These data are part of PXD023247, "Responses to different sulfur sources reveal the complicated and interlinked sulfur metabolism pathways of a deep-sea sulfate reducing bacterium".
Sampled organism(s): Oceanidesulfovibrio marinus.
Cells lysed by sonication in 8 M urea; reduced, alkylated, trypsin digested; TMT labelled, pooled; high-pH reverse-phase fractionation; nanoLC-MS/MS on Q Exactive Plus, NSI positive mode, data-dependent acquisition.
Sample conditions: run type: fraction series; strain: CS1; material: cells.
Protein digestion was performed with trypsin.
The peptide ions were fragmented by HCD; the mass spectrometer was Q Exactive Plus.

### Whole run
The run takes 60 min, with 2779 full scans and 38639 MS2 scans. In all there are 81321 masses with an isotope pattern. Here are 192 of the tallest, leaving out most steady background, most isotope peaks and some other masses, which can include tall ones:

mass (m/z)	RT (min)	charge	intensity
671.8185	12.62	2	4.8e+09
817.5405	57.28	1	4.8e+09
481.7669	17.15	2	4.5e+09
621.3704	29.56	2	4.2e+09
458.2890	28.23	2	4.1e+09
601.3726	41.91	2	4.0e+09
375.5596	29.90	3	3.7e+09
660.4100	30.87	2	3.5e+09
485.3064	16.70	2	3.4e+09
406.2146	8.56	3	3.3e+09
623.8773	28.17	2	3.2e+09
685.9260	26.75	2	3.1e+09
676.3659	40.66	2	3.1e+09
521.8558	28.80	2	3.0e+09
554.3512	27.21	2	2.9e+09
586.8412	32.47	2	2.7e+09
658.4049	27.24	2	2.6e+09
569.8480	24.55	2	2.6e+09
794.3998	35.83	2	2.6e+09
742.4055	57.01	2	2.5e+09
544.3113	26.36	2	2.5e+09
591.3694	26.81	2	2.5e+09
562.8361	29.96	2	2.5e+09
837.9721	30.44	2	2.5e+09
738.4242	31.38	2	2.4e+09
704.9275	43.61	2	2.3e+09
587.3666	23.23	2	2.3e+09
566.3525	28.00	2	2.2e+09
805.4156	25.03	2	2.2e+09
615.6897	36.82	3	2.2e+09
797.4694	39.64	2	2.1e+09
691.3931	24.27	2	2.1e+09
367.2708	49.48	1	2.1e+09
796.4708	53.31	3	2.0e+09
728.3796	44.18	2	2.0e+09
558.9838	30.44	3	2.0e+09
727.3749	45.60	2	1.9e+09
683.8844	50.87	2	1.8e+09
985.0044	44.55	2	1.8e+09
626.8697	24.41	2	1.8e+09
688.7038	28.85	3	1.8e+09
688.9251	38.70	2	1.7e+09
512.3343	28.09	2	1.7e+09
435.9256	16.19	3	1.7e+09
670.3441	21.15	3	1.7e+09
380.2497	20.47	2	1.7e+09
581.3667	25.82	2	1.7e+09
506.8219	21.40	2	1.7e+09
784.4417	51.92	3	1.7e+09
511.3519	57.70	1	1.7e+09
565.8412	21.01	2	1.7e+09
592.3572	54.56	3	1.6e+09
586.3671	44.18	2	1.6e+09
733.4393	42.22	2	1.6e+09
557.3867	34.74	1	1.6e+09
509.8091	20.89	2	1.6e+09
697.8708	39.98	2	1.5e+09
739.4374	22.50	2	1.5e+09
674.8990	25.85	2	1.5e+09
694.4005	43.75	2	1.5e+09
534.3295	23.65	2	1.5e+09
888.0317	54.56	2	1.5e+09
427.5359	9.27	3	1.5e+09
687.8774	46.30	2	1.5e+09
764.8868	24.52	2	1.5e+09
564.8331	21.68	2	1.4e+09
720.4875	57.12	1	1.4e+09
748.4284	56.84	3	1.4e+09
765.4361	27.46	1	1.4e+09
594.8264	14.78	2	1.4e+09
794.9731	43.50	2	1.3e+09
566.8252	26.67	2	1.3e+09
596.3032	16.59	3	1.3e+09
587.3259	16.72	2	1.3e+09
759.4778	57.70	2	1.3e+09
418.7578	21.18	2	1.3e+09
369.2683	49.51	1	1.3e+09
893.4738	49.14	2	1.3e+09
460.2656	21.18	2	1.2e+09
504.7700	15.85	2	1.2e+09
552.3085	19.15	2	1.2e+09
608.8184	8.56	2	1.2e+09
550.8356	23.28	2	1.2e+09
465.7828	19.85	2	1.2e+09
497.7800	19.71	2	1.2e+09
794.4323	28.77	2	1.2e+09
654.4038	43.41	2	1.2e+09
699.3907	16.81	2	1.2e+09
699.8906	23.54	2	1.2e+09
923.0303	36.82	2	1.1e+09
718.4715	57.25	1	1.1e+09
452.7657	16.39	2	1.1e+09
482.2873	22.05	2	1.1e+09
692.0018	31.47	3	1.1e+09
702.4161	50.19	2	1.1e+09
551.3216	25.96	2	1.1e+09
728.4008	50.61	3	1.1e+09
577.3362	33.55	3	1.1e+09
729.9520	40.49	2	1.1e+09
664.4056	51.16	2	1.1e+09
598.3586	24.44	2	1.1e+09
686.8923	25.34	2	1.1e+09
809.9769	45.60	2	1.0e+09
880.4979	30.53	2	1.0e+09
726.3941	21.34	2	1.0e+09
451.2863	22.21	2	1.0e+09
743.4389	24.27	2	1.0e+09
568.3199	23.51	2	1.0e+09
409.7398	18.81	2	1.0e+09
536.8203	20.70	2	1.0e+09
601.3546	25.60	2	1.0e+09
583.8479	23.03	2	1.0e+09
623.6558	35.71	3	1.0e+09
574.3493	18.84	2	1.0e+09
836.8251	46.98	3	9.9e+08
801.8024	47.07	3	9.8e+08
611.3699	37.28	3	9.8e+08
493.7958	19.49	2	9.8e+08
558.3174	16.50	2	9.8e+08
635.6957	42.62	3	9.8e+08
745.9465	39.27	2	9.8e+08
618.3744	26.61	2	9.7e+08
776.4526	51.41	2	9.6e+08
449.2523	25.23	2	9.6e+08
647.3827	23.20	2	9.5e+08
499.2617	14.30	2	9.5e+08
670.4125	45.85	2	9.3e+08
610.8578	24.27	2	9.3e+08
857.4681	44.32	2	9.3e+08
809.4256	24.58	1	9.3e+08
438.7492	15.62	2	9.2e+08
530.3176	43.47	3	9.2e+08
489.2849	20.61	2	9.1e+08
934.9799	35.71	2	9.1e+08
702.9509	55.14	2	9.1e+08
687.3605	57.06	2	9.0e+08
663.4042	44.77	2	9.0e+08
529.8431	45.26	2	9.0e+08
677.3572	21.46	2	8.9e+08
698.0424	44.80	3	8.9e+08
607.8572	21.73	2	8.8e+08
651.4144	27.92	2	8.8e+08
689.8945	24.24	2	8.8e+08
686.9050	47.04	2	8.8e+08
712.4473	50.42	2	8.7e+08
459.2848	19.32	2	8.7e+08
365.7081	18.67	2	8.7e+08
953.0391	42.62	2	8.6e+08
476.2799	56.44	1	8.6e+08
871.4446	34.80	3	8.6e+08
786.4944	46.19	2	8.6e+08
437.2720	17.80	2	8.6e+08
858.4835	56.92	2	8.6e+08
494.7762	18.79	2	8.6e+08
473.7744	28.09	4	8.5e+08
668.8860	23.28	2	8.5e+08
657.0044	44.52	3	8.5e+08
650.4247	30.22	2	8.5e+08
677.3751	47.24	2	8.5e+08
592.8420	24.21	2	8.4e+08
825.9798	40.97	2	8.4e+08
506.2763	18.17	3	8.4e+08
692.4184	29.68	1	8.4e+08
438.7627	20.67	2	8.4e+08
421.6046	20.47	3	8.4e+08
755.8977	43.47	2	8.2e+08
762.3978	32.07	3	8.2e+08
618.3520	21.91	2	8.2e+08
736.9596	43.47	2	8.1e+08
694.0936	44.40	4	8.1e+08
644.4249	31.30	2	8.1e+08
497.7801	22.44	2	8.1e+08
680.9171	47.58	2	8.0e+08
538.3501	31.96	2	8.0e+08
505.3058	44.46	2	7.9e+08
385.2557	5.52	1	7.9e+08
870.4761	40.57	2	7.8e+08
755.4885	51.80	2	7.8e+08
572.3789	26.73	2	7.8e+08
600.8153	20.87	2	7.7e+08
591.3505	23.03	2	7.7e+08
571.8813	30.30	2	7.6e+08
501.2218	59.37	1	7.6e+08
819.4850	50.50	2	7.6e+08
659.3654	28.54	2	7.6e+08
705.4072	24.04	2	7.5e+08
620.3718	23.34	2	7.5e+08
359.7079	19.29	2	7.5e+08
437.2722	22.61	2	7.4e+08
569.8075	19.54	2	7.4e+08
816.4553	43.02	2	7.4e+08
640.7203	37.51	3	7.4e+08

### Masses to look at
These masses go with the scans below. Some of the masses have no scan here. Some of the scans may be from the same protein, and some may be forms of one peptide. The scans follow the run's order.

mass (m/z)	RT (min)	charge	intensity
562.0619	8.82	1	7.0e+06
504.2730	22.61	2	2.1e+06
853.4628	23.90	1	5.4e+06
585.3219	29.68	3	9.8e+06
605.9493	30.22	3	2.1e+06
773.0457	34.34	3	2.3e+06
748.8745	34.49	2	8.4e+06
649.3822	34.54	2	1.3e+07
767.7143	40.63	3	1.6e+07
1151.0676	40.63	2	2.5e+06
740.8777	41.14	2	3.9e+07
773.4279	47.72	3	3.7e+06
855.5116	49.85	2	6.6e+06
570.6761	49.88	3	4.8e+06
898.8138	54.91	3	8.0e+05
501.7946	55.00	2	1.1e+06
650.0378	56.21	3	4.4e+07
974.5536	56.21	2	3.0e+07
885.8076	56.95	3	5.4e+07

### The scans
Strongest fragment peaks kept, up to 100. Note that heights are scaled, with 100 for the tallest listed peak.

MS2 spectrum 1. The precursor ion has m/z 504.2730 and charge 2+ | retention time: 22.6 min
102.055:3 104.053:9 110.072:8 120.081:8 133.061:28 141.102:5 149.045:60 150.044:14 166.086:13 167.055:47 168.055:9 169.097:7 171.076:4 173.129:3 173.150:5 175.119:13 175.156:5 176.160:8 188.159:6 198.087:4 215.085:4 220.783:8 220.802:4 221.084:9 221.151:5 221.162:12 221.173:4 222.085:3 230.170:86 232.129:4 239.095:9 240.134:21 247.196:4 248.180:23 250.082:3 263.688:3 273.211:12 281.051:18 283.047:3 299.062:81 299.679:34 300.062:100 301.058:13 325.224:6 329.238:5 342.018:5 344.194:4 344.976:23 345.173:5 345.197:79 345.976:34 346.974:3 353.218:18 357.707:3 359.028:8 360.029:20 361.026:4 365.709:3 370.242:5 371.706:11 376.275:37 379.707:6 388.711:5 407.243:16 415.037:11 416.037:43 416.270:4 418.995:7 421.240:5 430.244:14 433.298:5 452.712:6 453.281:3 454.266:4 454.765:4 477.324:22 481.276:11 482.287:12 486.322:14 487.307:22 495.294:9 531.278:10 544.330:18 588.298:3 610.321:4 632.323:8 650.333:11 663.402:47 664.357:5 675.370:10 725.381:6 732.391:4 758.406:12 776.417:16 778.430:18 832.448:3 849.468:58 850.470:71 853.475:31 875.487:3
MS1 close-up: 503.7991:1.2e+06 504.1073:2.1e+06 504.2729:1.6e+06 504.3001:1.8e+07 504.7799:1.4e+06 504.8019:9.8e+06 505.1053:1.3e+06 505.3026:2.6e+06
Fragment annotation: intact tag (230.170), y1 (133.061), b3 (544.330), b5 (776.417), b5-H2O (758.406), b4 (675.370), imm(M) (104.053), b1 (329.238), y2 (232.129), b2 (416.270), b6 (875.487)
Ranked matches:
1. [TMT6plex]-VSQMTVN | 75%

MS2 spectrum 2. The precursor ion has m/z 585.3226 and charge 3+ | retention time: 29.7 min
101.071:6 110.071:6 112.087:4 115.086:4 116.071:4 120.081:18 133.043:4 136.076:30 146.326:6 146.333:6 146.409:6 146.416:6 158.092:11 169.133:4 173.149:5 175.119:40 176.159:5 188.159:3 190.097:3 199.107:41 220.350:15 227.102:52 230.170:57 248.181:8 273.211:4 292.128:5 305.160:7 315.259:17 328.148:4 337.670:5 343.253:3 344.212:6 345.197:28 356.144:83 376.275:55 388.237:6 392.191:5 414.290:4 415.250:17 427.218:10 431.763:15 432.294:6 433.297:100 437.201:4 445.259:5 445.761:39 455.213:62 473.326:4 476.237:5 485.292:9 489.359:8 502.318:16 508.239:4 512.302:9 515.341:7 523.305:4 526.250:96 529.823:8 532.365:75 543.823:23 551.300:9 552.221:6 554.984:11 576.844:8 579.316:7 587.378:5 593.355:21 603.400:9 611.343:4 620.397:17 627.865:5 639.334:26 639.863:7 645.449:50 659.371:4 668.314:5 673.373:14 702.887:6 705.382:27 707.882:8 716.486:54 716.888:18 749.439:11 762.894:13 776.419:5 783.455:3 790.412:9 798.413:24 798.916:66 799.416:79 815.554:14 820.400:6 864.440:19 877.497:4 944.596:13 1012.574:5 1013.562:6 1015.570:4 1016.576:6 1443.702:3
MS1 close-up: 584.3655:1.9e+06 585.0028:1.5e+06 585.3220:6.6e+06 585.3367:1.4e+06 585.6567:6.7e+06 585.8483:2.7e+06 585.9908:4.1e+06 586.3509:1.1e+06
Fragment annotation: intact tag (230.170), y1 (175.119), b4^2+ (445.761), b1 (345.197), y10^2+ (705.382), b6^2+ (543.823), b7^2+ (593.355), y7 (864.440), imm(F) (120.081), b9^2+ (716.888), b8^2+ (673.373), y1-NH3 (158.092), b9-H2O^2+ (707.882), y2-NH3 (305.160), y9^2+ (639.863), p-H2O^3+ (579.316), y4-NH3 (552.221), b2 (476.237), y3-NH3 (392.191), y5 (668.314), imm(R-NH3) (112.087), imm(C(cam)) (133.043)
Ranked matches:
1. [TMT6plex]-DMGK[TMT6plex]PVVC[Carbamidomethyl]SFR | 99%

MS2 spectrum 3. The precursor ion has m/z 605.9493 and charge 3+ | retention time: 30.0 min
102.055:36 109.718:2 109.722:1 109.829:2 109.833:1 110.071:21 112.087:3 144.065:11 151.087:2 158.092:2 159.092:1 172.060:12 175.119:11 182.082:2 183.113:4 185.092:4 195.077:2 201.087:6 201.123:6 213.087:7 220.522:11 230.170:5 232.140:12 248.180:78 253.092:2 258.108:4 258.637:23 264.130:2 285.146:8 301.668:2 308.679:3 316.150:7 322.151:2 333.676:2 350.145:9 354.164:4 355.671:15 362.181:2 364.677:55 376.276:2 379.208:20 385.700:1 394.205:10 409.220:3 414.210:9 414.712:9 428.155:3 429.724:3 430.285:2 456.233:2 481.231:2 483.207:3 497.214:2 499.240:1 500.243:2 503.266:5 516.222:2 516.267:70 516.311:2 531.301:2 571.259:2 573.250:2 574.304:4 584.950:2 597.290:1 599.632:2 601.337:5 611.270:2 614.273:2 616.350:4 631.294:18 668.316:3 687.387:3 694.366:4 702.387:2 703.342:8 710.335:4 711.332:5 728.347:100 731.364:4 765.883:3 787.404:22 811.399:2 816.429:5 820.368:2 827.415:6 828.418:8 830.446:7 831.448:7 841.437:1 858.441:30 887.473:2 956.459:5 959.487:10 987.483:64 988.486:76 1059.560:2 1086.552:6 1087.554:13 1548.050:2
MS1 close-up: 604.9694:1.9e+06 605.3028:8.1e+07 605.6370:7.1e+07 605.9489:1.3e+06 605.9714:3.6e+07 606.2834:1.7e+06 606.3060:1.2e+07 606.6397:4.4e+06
Fragment annotation: -
Ranked matches: no confident match

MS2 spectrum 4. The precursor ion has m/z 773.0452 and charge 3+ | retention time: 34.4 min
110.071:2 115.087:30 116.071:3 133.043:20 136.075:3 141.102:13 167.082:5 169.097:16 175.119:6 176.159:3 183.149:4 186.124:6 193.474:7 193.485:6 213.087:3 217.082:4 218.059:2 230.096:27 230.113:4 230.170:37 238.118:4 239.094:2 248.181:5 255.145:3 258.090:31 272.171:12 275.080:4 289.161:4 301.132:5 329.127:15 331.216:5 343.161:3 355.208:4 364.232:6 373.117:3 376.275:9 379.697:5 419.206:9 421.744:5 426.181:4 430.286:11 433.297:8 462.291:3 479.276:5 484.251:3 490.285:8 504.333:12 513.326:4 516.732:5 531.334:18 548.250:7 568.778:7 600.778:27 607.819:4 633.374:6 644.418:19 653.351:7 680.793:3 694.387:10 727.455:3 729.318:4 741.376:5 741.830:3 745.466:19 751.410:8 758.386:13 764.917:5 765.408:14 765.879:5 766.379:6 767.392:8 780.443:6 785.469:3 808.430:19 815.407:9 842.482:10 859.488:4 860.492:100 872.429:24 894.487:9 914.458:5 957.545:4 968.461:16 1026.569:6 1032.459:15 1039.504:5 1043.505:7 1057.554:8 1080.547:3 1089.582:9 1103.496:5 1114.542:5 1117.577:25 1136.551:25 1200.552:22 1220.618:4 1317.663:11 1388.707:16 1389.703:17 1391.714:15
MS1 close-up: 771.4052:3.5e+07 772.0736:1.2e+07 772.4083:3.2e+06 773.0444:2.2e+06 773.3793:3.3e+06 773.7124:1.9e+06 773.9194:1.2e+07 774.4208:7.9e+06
Fragment annotation: b6 (860.492), intact tag (230.170), y11^2+ (600.778), y11-CH4SO (1136.551), b8 (1117.577), y8 (872.429), y11 (1200.552), imm(C(cam)) (133.043), b5 (745.466), y8-CH4SO (808.430), b4 (644.418), b3 (531.334), y9-CH4SO (968.461), y9 (1032.459), internal-C[Carbamidomethyl]PA (329.127), y6 (758.386), y2 (272.171), b2 (430.286), b6-H2O (842.482), y6-CH4SO (694.387), y7 (815.407), y3 (419.206), a8 (1089.582), y7-CH4SO (751.410), y4 (548.250), y11-CH4SO^2+ (568.778), y1 (175.119), y6^2+ (379.697), y10 (1103.496), b1 (331.216), y9^2+ (516.732), y10-CH4SO (1039.504), internal-PC[Carbamidomethyl]PA (426.181), y3-CH4SO (355.208), b3-H2O (513.326), internal-C[Carbamidomethyl]GG (275.080), y13^2+ (729.318), b7 (957.545), b5-H2O (727.455), internal-DPC[Carbamidomethyl] (373.117), y4-CH4SO (484.251), y2-NH3 (255.145), y12^2+ (680.793)
Ranked matches:
1. [TMT6plex]-TVTLTDPC[Carbamidomethyl]PAC[Carbamidomethyl]GGPIEM[Oxidation]PR | 99%

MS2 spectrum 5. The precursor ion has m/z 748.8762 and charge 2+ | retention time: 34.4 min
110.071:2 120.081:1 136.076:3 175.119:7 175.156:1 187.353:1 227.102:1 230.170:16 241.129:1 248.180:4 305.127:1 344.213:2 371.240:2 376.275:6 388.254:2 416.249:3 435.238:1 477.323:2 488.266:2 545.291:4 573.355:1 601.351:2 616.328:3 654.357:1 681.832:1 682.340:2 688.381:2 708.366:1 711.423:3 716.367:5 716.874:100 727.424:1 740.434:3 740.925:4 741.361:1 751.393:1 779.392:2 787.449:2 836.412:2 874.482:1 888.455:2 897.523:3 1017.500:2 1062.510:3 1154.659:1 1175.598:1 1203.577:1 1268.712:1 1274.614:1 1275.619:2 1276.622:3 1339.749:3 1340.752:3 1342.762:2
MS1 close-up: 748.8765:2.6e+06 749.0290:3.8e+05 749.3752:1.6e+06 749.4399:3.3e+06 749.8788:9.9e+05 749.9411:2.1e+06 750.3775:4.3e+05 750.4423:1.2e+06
Fragment annotation: p-CH4SO^2+ (716.874), intact tag (230.170), y1 (175.119), b2 (545.291), b7 (1062.510), b1 (416.249), imm(Y) (136.076), b3 (616.328), b4 (779.392), b5 (836.412), y8-CH4SO (888.455), a1 (388.254), y3-CH4SO (371.240), y9-CH4SO (1017.500), a4 (751.393), y3 (435.238), b8 (1175.598), y6-CH4SO (654.357), y2-NH3 (305.127)
Ranked matches:
1. [TMT6plex]-WEAYGPELM[Oxidation]R | 90%
Another precursor seems to contribute: [TMT6plex]-NGSISVSFTK[TMT6plex], charge 2, m/z 749.44; its peaks: y1 (376.275), y2 (477.323), b3 (488.266), b4 (601.351), b5 (688.381), y4 (711.423), b6 (787.449), b7 (874.482), y6 (897.523), y9 (1154.659)

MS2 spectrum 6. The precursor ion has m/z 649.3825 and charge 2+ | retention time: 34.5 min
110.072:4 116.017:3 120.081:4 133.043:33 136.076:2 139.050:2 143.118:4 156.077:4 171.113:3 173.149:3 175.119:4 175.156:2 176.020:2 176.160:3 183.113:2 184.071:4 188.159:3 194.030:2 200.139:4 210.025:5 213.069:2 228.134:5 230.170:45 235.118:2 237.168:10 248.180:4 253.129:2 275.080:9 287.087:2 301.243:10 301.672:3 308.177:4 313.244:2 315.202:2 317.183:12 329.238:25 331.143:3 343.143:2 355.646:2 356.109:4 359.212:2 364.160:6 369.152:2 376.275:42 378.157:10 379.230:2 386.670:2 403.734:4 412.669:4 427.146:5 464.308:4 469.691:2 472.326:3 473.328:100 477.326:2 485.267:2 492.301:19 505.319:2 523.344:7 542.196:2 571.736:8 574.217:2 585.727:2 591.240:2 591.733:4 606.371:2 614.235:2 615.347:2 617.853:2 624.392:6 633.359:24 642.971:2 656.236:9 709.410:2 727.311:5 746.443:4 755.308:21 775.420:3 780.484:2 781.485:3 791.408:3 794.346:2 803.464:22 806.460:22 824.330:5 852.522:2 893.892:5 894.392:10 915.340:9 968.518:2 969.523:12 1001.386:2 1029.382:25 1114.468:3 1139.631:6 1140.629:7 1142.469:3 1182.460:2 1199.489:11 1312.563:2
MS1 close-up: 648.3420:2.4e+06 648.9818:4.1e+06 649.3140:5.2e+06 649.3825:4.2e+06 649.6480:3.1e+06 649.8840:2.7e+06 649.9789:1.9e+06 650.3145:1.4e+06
Fragment annotation: intact tag (230.170), y1 (376.275), b1 (329.238), y5 (806.460), b2 (492.301), y6 (969.523), a1 (301.243), y2 (523.344), imm(F) (120.081), y5^2+ (403.734), a2 (464.308), b5 (775.420), imm(Y) (136.076), y6^2+ (485.267), y4 (709.410)
Ranked matches:
1. [TMT6plex]-VYPGEFK[TMT6plex] | 90%

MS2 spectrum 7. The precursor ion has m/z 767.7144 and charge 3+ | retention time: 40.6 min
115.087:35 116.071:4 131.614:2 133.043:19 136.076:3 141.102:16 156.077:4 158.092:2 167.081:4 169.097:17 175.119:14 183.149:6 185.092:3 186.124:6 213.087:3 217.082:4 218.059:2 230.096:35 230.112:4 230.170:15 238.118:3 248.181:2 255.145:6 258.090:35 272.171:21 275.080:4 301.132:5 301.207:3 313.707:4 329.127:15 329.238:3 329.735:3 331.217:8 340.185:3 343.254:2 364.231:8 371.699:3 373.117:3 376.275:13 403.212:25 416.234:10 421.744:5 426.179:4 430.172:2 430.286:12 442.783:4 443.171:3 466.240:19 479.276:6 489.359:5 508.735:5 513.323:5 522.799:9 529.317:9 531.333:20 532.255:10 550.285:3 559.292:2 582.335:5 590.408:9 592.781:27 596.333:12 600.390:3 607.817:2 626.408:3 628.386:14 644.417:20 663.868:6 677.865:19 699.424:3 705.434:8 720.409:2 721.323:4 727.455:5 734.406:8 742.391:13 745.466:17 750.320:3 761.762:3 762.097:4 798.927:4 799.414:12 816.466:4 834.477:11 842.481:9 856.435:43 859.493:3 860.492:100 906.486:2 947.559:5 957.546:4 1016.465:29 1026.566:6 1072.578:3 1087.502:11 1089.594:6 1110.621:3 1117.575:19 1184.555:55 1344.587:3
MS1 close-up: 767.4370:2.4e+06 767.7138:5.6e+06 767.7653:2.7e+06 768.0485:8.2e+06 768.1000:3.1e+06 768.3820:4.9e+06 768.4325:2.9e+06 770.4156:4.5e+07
Against scan 4, this peptide measures about 15.99 Da lighter. The peaks in common include scan 4's b3, b4, b5, b6, b7, b8, y1 and y2. Shifted by that mass, divided by the ion's charge: scan 4's y3 to 403.212, y4 to 532.255, y6 to 742.391, y6^2+ to 371.699, y7 to 799.414.
Fragment annotation: b6 (860.492), y11 (1184.555), y8 (856.435), internal-PC[Carbamidomethyl]-CO (230.096), internal-PC[Carbamidomethyl] (258.090), y9 (1016.465), y11^2+ (592.781), y3 (403.212), y2 (272.171), b4 (644.417), b3 (531.333), b8 (1117.575), imm(C(cam)) (133.043), b5 (745.466), internal-PA (169.097), internal-PA-CO (141.102), internal-C[Carbamidomethyl]PA (329.127), intact tag (230.170), y1 (175.119), y6 (742.391), b2 (430.286), y7 (799.414), y10 (1087.502), y4 (532.255), b6-H2O (842.481), b1 (331.217), y2-NH3 (255.145), b5-H2O (727.455), b3-H2O (513.323), y9^2+ (508.735), internal-TD (217.082), y13^2+ (721.323), b7 (957.546), internal-C[Carbamidomethyl]GG (275.080), internal-PC[Carbamidomethyl]PA (426.179), y6^2+ (371.699), b4-H2O (626.408), y12 (1344.587), internal-DPC[Carbamidomethyl] (373.117), internal-DP-CO (185.092), internal-PIE (340.185), internal-PAC[Carbamidomethyl]GG (443.171), internal-DP (213.087), internal-C[Carbamidomethyl]G (218.059), y1-NH3 (158.092)
Ranked matches:
1. [TMT6plex]-TVTLTDPC[Carbamidomethyl]PAC[Carbamidomethyl]GGPIEMPR | 99%

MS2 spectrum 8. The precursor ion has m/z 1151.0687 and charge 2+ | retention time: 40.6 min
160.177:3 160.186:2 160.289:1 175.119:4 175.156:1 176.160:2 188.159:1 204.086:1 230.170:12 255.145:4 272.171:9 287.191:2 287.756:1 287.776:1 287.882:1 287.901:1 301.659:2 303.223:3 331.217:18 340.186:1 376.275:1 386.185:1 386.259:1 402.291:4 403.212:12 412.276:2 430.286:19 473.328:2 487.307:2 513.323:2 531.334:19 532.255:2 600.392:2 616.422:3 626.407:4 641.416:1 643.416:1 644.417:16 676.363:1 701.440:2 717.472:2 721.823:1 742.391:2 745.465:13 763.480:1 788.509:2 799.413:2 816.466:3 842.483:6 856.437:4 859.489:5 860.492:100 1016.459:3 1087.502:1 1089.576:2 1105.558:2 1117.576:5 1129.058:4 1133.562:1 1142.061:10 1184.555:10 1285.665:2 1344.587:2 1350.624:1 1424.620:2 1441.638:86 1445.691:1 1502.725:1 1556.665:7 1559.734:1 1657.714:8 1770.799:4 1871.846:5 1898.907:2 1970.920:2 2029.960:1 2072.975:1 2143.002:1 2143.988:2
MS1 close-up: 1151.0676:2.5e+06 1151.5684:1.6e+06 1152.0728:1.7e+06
Same neutral mass as scan 7, in a different charge state and at about the same time. Shared peaks include scan 7's y4, y6, y7, y8, y9, y10, y11 and y12.
Fragment annotation: b6 (860.492), y13 (1441.638), b3 (531.334), b2 (430.286), b1 (331.217), b4 (644.417), b5 (745.465), y3 (403.212), intact tag (230.170), p-H2O^2+ (1142.061), y11 (1184.555), y2 (272.171), y15 (1657.714), y14 (1556.665), b6-H2O (842.483), y17 (1871.846), b8 (1117.576), y2-NH3 (255.145), y8 (856.437), a2 (402.291), y16 (1770.799), b4-H2O (626.407), y1 (175.119), a4 (616.422), a1 (303.223), y9 (1016.459), y4 (532.255), y18 (1970.920), b2-H2O (412.276), y7 (799.413), y6 (742.391), y12 (1344.587), b3-H2O (513.323), b10 (1285.665), b16 (1898.907), y13-NH3 (1424.620), a5 (717.472), a8 (1089.576), internal-PIE (340.186), b17 (2029.960), y3-NH3 (386.185), b11 (1445.691), y10 (1087.502), b13 (1559.734), b12 (1502.725)
Ranked matches:
1. [TMT6plex]-TVTLTDPC[Carbamidomethyl]PAC[Carbamidomethyl]GGPIEMPR | 99%

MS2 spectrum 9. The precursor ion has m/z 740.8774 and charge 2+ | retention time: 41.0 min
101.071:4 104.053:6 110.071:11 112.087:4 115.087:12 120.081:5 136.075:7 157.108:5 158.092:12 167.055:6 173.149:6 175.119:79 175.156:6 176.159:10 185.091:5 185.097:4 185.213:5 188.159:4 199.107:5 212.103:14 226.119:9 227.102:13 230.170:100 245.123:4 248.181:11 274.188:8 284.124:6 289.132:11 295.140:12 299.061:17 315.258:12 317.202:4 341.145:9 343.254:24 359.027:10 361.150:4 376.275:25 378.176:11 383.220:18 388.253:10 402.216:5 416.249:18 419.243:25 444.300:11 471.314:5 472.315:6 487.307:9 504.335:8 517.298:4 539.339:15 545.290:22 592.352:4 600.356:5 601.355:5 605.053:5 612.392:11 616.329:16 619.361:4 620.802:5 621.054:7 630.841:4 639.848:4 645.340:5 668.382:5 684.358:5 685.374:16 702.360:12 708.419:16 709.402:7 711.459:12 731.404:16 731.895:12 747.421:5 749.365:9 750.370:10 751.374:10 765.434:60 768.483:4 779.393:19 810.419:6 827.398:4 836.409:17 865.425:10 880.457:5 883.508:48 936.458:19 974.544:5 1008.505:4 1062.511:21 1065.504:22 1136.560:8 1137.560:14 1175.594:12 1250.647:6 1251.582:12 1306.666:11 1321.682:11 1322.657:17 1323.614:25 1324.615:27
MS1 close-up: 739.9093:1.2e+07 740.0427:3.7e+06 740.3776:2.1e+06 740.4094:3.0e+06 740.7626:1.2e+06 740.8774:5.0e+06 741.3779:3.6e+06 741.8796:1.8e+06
Compared with scan 5, the neutral mass is about 16.00 Da lighter. Shared peaks include that scan's b1, b2, b3, b4, b5, b7, b8 and y1. Moved by the same mass: scan 5's y3 to 419.243.
Fragment annotation: intact tag (230.170), y1 (175.119), y3 (419.243), y9 (1065.504), b2 (545.290), b7 (1062.511), b4 (779.393), y8 (936.458), b1 (416.249), b5 (836.409), b3 (616.329), y6 (702.360), y1-NH3 (158.092), b8 (1175.594), y2-NH3 (289.132), a1 (388.253), y7 (865.425), imm(Y) (136.075), imm(M) (104.053), internal-GPE (284.124), y5 (645.340), y3-NH3 (402.216), y1-H2O (157.108), a2 (517.298), imm(R-NH3) (112.087)
Ranked matches:
1. [TMT6plex]-WEAYGPELMR | 99%

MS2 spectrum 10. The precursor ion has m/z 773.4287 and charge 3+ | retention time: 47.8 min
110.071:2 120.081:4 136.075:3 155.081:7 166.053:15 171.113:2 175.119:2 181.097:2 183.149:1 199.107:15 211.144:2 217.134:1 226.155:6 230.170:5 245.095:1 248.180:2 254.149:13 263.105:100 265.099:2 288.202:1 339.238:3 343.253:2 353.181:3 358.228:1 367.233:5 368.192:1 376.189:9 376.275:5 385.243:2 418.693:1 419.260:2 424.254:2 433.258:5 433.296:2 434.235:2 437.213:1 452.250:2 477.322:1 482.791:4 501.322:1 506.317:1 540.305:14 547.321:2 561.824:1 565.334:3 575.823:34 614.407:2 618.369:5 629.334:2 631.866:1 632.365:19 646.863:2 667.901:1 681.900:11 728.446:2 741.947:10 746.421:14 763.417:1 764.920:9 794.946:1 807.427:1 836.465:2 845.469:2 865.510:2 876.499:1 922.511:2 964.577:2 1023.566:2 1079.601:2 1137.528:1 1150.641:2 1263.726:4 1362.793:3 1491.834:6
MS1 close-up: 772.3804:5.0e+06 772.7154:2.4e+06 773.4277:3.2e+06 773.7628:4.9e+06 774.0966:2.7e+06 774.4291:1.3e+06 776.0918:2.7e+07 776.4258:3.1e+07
Fragment annotation: y2 (263.105), b10^2+ (575.823), b11^2+ (632.365), y2-CH4SO (199.107), y1 (166.053), b9^2+ (540.305), b13^2+ (746.421), internal-PGV (254.149), b12^2+ (681.900), y3 (376.189), internal-PG (155.081), b13 (1491.834), b7^2+ (433.258), intact tag (230.170), internal-PGVL (367.233), b8^2+ (482.791), b11 (1263.726), internal-PTPG (353.181), y6-CH4SO (565.334), b12 (1362.793), internal-PTPGV (452.250), b10 (1150.641), imm(H) (110.071), b9 (1079.601), b15-H2O^2+ (836.465), b15^2+ (845.469), b4 (614.407), b8 (964.577), y6 (629.334), b7-H2O^2+ (424.254), internal-LP (211.144), b7 (865.510), b6 (728.446), b17^2+ (922.511), internal-AV (171.113), b14^2+ (794.946), b3 (501.322), internal-LP-CO (183.149), y2-H2O (245.095)
Ranked matches:
1. [TMT6plex]-TAVLGGHVDAIVEPTPGVLPM[Oxidation] | 99%

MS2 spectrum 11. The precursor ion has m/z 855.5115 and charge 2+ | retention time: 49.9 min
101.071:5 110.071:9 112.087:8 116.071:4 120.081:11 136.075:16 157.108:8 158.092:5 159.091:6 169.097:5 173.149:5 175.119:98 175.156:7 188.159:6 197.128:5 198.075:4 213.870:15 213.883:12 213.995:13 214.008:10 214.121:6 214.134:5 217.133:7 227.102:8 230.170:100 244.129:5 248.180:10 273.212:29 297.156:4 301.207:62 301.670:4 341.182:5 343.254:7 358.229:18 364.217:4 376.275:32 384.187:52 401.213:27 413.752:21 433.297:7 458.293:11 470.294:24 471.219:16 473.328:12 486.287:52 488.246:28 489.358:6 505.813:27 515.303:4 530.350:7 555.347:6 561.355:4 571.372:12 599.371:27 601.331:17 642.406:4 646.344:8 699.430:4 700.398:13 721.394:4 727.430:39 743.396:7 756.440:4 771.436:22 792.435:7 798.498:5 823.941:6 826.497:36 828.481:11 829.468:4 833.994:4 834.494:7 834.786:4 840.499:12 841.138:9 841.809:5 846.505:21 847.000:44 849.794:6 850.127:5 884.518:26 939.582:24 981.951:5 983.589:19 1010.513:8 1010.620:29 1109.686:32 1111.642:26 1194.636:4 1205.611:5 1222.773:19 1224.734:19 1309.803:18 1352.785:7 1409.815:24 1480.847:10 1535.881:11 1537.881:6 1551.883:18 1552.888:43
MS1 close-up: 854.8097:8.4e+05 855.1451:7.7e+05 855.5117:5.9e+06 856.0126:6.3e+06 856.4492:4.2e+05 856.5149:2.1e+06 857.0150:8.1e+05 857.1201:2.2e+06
Fragment annotation: intact tag (230.170), y1 (175.119), b1 (301.207), y3-NH3 (384.187), b3 (486.287), p-NH3^2+ (847.000), b5 (727.430), b6 (826.497), b9 (1109.686), a1 (273.212), b8 (1010.620), y4 (488.246), b4 (599.371), y3 (401.213), y10 (1111.642), y8 (884.518), y13 (1409.815), b7 (939.582), y7 (771.436), p-H2O^2+ (846.505), y11 (1224.734), y9 (983.589), b10 (1222.773), b11 (1309.803), b2 (358.229), y5 (601.331), y4-NH3 (471.219), y6 (700.398), a4 (571.372), a3 (458.293), internal-PE (227.102), y1-H2O (157.108), imm(R-NH3) (112.087), y12 (1352.785), imm(Q) (101.071), a6 (798.498), y1-NH3 (158.092), a5 (699.430)
Ranked matches:
1. [TMT6plex]-AGQLQVLAVLSPER | 99%

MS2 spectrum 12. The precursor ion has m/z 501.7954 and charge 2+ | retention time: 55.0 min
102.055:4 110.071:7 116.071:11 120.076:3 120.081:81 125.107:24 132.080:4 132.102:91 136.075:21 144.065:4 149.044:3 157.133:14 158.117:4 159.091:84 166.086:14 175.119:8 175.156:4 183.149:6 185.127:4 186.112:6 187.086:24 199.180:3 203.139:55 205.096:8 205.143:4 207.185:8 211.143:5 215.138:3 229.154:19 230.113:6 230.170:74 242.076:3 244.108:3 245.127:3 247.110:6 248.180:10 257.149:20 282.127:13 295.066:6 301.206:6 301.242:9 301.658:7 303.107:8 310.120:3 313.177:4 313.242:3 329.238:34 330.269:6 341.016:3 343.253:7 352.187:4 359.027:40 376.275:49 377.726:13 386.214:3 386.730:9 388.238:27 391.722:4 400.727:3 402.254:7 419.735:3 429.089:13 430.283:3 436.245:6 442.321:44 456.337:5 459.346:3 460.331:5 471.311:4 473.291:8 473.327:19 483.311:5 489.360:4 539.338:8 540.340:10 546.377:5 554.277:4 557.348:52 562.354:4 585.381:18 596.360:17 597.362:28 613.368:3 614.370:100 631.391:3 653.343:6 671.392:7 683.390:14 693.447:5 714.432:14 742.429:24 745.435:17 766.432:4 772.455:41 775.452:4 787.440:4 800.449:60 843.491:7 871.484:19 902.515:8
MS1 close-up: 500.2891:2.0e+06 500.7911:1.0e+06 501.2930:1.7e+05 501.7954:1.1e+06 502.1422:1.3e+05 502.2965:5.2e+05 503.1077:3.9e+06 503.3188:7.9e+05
Fragment annotation: b4 (614.370), y1 (132.102), imm(W) (159.091), intact tag (230.170), b5 (800.449), y2 (203.139), b3 (557.348), b2 (442.321), a5 (772.455), b1 (329.238), b6 (871.484), b4-H2O (596.360), a1 (301.242), b3-H2O (539.338), a6 (843.491), y2-H2O (185.127)
Ranked matches:
1. [TMT6plex]-VLDGWAL | 80%

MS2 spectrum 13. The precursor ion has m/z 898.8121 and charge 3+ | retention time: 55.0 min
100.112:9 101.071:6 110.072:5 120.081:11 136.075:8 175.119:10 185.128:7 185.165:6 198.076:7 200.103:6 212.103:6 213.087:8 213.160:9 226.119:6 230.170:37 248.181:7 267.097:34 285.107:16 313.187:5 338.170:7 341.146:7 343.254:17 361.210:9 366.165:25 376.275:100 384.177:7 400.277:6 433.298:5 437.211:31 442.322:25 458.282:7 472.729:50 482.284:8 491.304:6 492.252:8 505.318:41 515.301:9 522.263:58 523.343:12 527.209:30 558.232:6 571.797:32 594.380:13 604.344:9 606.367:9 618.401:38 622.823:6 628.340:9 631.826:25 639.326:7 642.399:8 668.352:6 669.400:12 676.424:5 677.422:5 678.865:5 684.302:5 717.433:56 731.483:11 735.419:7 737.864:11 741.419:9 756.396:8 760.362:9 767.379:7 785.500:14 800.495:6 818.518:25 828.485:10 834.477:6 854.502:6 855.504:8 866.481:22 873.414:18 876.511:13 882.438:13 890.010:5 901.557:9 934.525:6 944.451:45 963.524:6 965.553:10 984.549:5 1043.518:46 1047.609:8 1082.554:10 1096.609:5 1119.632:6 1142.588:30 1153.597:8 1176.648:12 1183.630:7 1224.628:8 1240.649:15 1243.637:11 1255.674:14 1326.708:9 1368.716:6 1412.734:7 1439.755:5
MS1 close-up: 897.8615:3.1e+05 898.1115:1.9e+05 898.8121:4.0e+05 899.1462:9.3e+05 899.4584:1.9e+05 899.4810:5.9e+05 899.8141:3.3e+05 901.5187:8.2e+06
Fragment annotation: y1 (376.275), b8 (1043.518), b7 (944.451), y2 (505.318), y3 (618.401), intact tag (230.170), b9 (1142.588), y5 (818.518), b6 (873.414), y9 (1240.649), b10 (1255.674), y9-CH4SO (1176.648), y4 (731.483), y6 (965.553), b11 (1326.708), b3 (515.301), y6-CH4SO (901.557), y8 (1183.630), y8-CH4SO (1119.632), b2 (400.277), y10 (1368.716), imm(Q) (101.071), y11 (1439.755), internal-LAQ (313.187)
Ranked matches:
1. [TMT6plex]-AVDENDAVVLAQGSMM[Oxidation]SLLEK[TMT6plex] | 95%

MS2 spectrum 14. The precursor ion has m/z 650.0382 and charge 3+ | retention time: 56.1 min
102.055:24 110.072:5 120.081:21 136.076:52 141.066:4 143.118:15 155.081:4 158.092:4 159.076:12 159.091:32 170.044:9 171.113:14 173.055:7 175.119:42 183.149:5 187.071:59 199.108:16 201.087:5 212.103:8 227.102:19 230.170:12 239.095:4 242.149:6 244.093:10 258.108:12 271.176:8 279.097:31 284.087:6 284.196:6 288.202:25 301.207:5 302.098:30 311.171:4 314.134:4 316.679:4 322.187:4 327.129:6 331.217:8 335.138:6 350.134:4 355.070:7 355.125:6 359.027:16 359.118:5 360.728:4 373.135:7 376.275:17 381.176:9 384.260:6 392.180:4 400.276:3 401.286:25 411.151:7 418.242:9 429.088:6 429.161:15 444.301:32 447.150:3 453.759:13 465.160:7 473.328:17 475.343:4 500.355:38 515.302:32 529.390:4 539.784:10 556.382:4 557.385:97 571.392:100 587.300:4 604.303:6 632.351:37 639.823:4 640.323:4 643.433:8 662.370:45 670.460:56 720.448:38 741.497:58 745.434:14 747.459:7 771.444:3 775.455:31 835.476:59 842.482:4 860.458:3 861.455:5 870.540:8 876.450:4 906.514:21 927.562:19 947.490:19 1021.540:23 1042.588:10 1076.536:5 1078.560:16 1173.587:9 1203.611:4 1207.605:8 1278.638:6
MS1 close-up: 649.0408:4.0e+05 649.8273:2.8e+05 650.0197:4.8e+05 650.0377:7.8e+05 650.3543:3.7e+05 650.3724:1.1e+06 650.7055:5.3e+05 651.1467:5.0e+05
Fragment annotation: y5 (571.392), b3 (557.385), b5 (835.476), internal-DA (187.071), y7 (741.497), y6 (670.460), imm(Y) (136.076), y1 (175.119), b4 (720.448), y4 (500.355), b2 (444.301), internal-YD (279.097), internal-DAD (302.098), y3 (401.286), y2 (288.202), imm(E) (102.055), b7 (1021.540), b6 (906.514), y9 (927.562), b8 (1078.560), internal-AV-CO (143.118), internal-AV (171.113), intact tag (230.170), internal-DA-CO (159.076), internal-GEA (258.108), internal-ADG (244.093), y10 (1042.588), y8 (870.540), b1 (331.217), b9 (1207.605), y2-NH3 (271.176), internal-YDAD (465.160), internal-ADGE (373.135), internal-DG (173.055), y3-NH3 (384.260), b10 (1278.638), internal-AVL (284.196), internal-AVA (242.149), internal-EA (201.087), internal-DADG (359.118), y1-NH3 (158.092), internal-YDA (350.134), a3 (529.390), internal-LYD (392.180)
Ranked matches:
1. [TMT6plex]-TLLYDADGEAVAVLLR | 99%

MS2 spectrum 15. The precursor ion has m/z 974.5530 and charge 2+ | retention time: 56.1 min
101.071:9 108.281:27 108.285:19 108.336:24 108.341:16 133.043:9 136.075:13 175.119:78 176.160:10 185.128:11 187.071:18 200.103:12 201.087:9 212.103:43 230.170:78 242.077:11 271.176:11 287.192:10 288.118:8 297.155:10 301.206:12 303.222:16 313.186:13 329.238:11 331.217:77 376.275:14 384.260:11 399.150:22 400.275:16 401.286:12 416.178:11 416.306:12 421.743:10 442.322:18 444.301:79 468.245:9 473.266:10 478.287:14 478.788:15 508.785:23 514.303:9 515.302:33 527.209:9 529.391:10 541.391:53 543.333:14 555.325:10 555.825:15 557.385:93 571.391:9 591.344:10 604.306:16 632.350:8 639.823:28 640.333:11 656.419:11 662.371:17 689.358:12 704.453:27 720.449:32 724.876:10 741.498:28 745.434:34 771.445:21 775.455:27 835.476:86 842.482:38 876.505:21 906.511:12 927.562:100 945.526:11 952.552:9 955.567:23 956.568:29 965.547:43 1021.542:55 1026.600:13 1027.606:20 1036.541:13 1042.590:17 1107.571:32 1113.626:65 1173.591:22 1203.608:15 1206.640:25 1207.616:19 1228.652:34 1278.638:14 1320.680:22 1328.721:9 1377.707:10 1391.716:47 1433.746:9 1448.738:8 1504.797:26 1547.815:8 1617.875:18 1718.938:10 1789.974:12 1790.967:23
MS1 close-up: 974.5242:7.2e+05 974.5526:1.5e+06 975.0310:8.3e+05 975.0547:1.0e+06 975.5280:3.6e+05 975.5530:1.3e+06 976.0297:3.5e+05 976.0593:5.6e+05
Same neutral mass as scan 14, at another charge and at about the same time. Shared peaks include scan 14's b7, b10, y1, y3, y5, y7, y9 and y10.
Fragment annotation: y9 (927.562), b3 (557.385), b5 (835.476), b2 (444.301), intact tag (230.170), y1 (175.119), b1 (331.217), y11 (1113.626), b7 (1021.542), y13 (1391.716), p-H2O^2+ (965.547), y12 (1228.652), b4 (720.449), y7 (741.498), y14 (1504.797), internal-DA (187.071), y15 (1617.875), y10 (1042.590), a1 (303.222), b10 (1278.638), imm(Y) (136.075), y3 (401.286), a2 (416.306), b6 (906.511), y3-NH3 (384.260), y2-NH3 (271.176), b11 (1377.707), a3 (529.391), y5 (571.391), internal-EA (201.087), b13 (1547.815), b12 (1448.738)
Ranked matches:
1. [TMT6plex]-TLLYDADGEAVAVLLR | 99%
Another precursor seems to contribute: [TMT6plex]-AVDFLPESDIPNVFR, charge 2, m/z 974.52; its peaks: b2 (400.275), b3 (515.302), y5 (632.350), b4 (662.371), y6 (745.434), b5 (775.455), y10 (1173.591), b9 (1203.608), y12 (1433.746)

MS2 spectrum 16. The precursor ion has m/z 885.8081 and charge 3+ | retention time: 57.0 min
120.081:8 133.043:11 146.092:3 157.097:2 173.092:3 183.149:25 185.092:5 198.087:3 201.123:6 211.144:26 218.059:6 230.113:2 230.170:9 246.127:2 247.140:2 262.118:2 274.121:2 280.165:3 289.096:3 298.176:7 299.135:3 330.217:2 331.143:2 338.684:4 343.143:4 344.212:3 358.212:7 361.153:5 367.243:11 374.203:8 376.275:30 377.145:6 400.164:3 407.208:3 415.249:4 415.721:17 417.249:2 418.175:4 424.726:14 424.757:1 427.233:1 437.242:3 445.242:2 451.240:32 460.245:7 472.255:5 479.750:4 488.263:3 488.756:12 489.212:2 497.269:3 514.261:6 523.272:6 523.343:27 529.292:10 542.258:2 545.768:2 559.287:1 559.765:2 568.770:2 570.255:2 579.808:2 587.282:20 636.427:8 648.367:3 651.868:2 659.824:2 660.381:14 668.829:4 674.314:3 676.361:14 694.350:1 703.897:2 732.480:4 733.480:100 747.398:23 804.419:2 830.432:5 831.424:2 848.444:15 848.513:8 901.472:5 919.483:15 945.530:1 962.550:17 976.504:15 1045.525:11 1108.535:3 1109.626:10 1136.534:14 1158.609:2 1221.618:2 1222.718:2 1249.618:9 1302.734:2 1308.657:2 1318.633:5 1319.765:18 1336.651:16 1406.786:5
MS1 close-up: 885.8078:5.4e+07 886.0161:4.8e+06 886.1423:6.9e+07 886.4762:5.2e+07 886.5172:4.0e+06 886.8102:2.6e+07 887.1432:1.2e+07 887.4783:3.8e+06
Fragment annotation: y4 (733.480), y1 (376.275), y2 (523.343), internal-PL (211.144), internal-PL-CO (183.149), b5 (747.398), internal-PLFND (587.282), y9 (1319.765), y6 (962.550), b11 (1336.651), b6 (848.444), b7 (919.483), b8 (976.504), y9^2+ (660.381), b4 (676.361), b9 (1136.534), imm(C(cam)) (133.043), y4^2+ (367.243), y7 (1109.626), b3 (529.292), intact tag (230.170), b10 (1249.618), y5 (848.513), imm(F) (120.081), y3 (636.427), internal-PLF (358.212), internal-LSP (298.176), internal-GC[Carbamidomethyl] (218.059), internal-LS (201.123), internal-FND (377.145), y10 (1406.786), internal-PLFN (472.255), internal-C[Carbamidomethyl]LS (361.153), b11-H2O (1318.633), b6-H2O (830.432), b7-H2O (901.472), internal-SP (185.092), internal-C[Carbamidomethyl]LS-H2O (343.143), internal-GC[Carbamidomethyl]LS (418.175), b2 (415.249), internal-AGC[Carbamidomethyl] (289.096), a9 (1108.535), a4 (648.367), internal-LSP-H2O (280.165), b1 (344.212), internal-AT (173.092), internal-NF (262.118), internal-TAG (230.113), y10^2+ (703.897), y9-NH3 (1302.734), a11 (1308.657), internal-C[Carbamidomethyl]L (274.121), internal-SPLF (445.242), b6-NH3 (831.424), internal-SP-CO (157.097), internal-GC[Carbamidomethyl]L (331.143), internal-C[Carbamidomethyl]L-CO (246.127), y9-NH3^2+ (651.868), a10 (1221.618), y6-NH3 (945.530), y5^2+ (424.757)
Ranked matches:
1. [TMT6plex]-NANFATAGC[Carbamidomethyl]LSPLFNDPLFK[TMT6plex] | 99%

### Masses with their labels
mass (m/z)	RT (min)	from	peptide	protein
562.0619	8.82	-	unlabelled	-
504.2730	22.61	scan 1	[TMT6plex]-VSQMTVN (uncertain)	Homocysteine biosynthesis enzyme sulfur-incorporation domain-containing protein (A0A6P1ZK58), if the peptide is right
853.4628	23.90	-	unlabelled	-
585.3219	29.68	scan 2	[TMT6plex]-DMGK[TMT6plex]PVVC[Carbamidomethyl]SFR	Asp/Glu/hydantoin racemase (A0A6P1ZKF1)
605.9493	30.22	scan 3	unlabelled	-
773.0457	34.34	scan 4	[TMT6plex]-TVTLTDPC[Carbamidomethyl]PAC[Carbamidomethyl]GGPIEM[Oxidation]PR	proS
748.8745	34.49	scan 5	[TMT6plex]-WEAYGPELM[Oxidation]R	proS
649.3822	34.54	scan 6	[TMT6plex]-VYPGEFK[TMT6plex]	Homocysteine biosynthesis enzyme sulfur-incorporation domain-containing protein (A0A6P1ZK58)
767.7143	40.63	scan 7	[TMT6plex]-TVTLTDPC[Carbamidomethyl]PAC[Carbamidomethyl]GGPIEMPR	proS
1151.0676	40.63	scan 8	[TMT6plex]-TVTLTDPC[Carbamidomethyl]PAC[Carbamidomethyl]GGPIEMPR	proS
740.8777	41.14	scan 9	[TMT6plex]-WEAYGPELMR	proS
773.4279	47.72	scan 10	[TMT6plex]-TAVLGGHVDAIVEPTPGVLPM[Oxidation]	Tripartite tricarboxylate transporter substrate binding protein (A0A6P1ZAL9)
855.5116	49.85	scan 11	[TMT6plex]-AGQLQVLAVLSPER	Tripartite tricarboxylate transporter substrate binding protein (A0A6P1ZAL9)
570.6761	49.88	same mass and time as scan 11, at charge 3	[TMT6plex]-AGQLQVLAVLSPER	Tripartite tricarboxylate transporter substrate binding protein (A0A6P1ZAL9)
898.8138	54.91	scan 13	[TMT6plex]-AVDENDAVVLAQGSMM[Oxidation]SLLEK[TMT6plex]	Asp/Glu/hydantoin racemase (A0A6P1ZKF1)
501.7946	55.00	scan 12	[TMT6plex]-VLDGWAL (uncertain)	proS, if the peptide is right
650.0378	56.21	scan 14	[TMT6plex]-TLLYDADGEAVAVLLR	proS
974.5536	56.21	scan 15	[TMT6plex]-TLLYDADGEAVAVLLR	proS
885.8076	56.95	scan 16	[TMT6plex]-NANFATAGC[Carbamidomethyl]LSPLFNDPLFK[TMT6plex]	Homocysteine biosynthesis enzyme sulfur-incorporation domain-containing protein (A0A6P1ZK58)

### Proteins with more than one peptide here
- Scans 2 and 13: 2 peptides of Asp/Glu/hydantoin racemase (DQK91_05245, A0A6P1ZKF1). These scans cover residues 179-199 and 202-212 of its 225 residues.
- Scans 4, 5, 7, 8, 9, 14 and 15: 3 peptides of Proline--tRNA ligase (proS, A0A6P1ZGF5). These scans cover residues 86-95, 281-296 and 387-405 of its 576 residues. Scan 12 may belong here too.
- Scans 6 and 16: 2 peptides of Homocysteine biosynthesis enzyme sulfur-incorporation domain-containing protein (DQK91_03270, A0A6P1ZK58). These scans cover residues 123-129 and 210-229 of its 402 residues. Scan 1 may belong here too.
- Scans 10 and 11: 2 peptides of Tripartite tricarboxylate transporter substrate binding protein (DQK91_20505, A0A6P1ZAL9). These scans cover residues 191-211 and 214-227 of its 318 residues.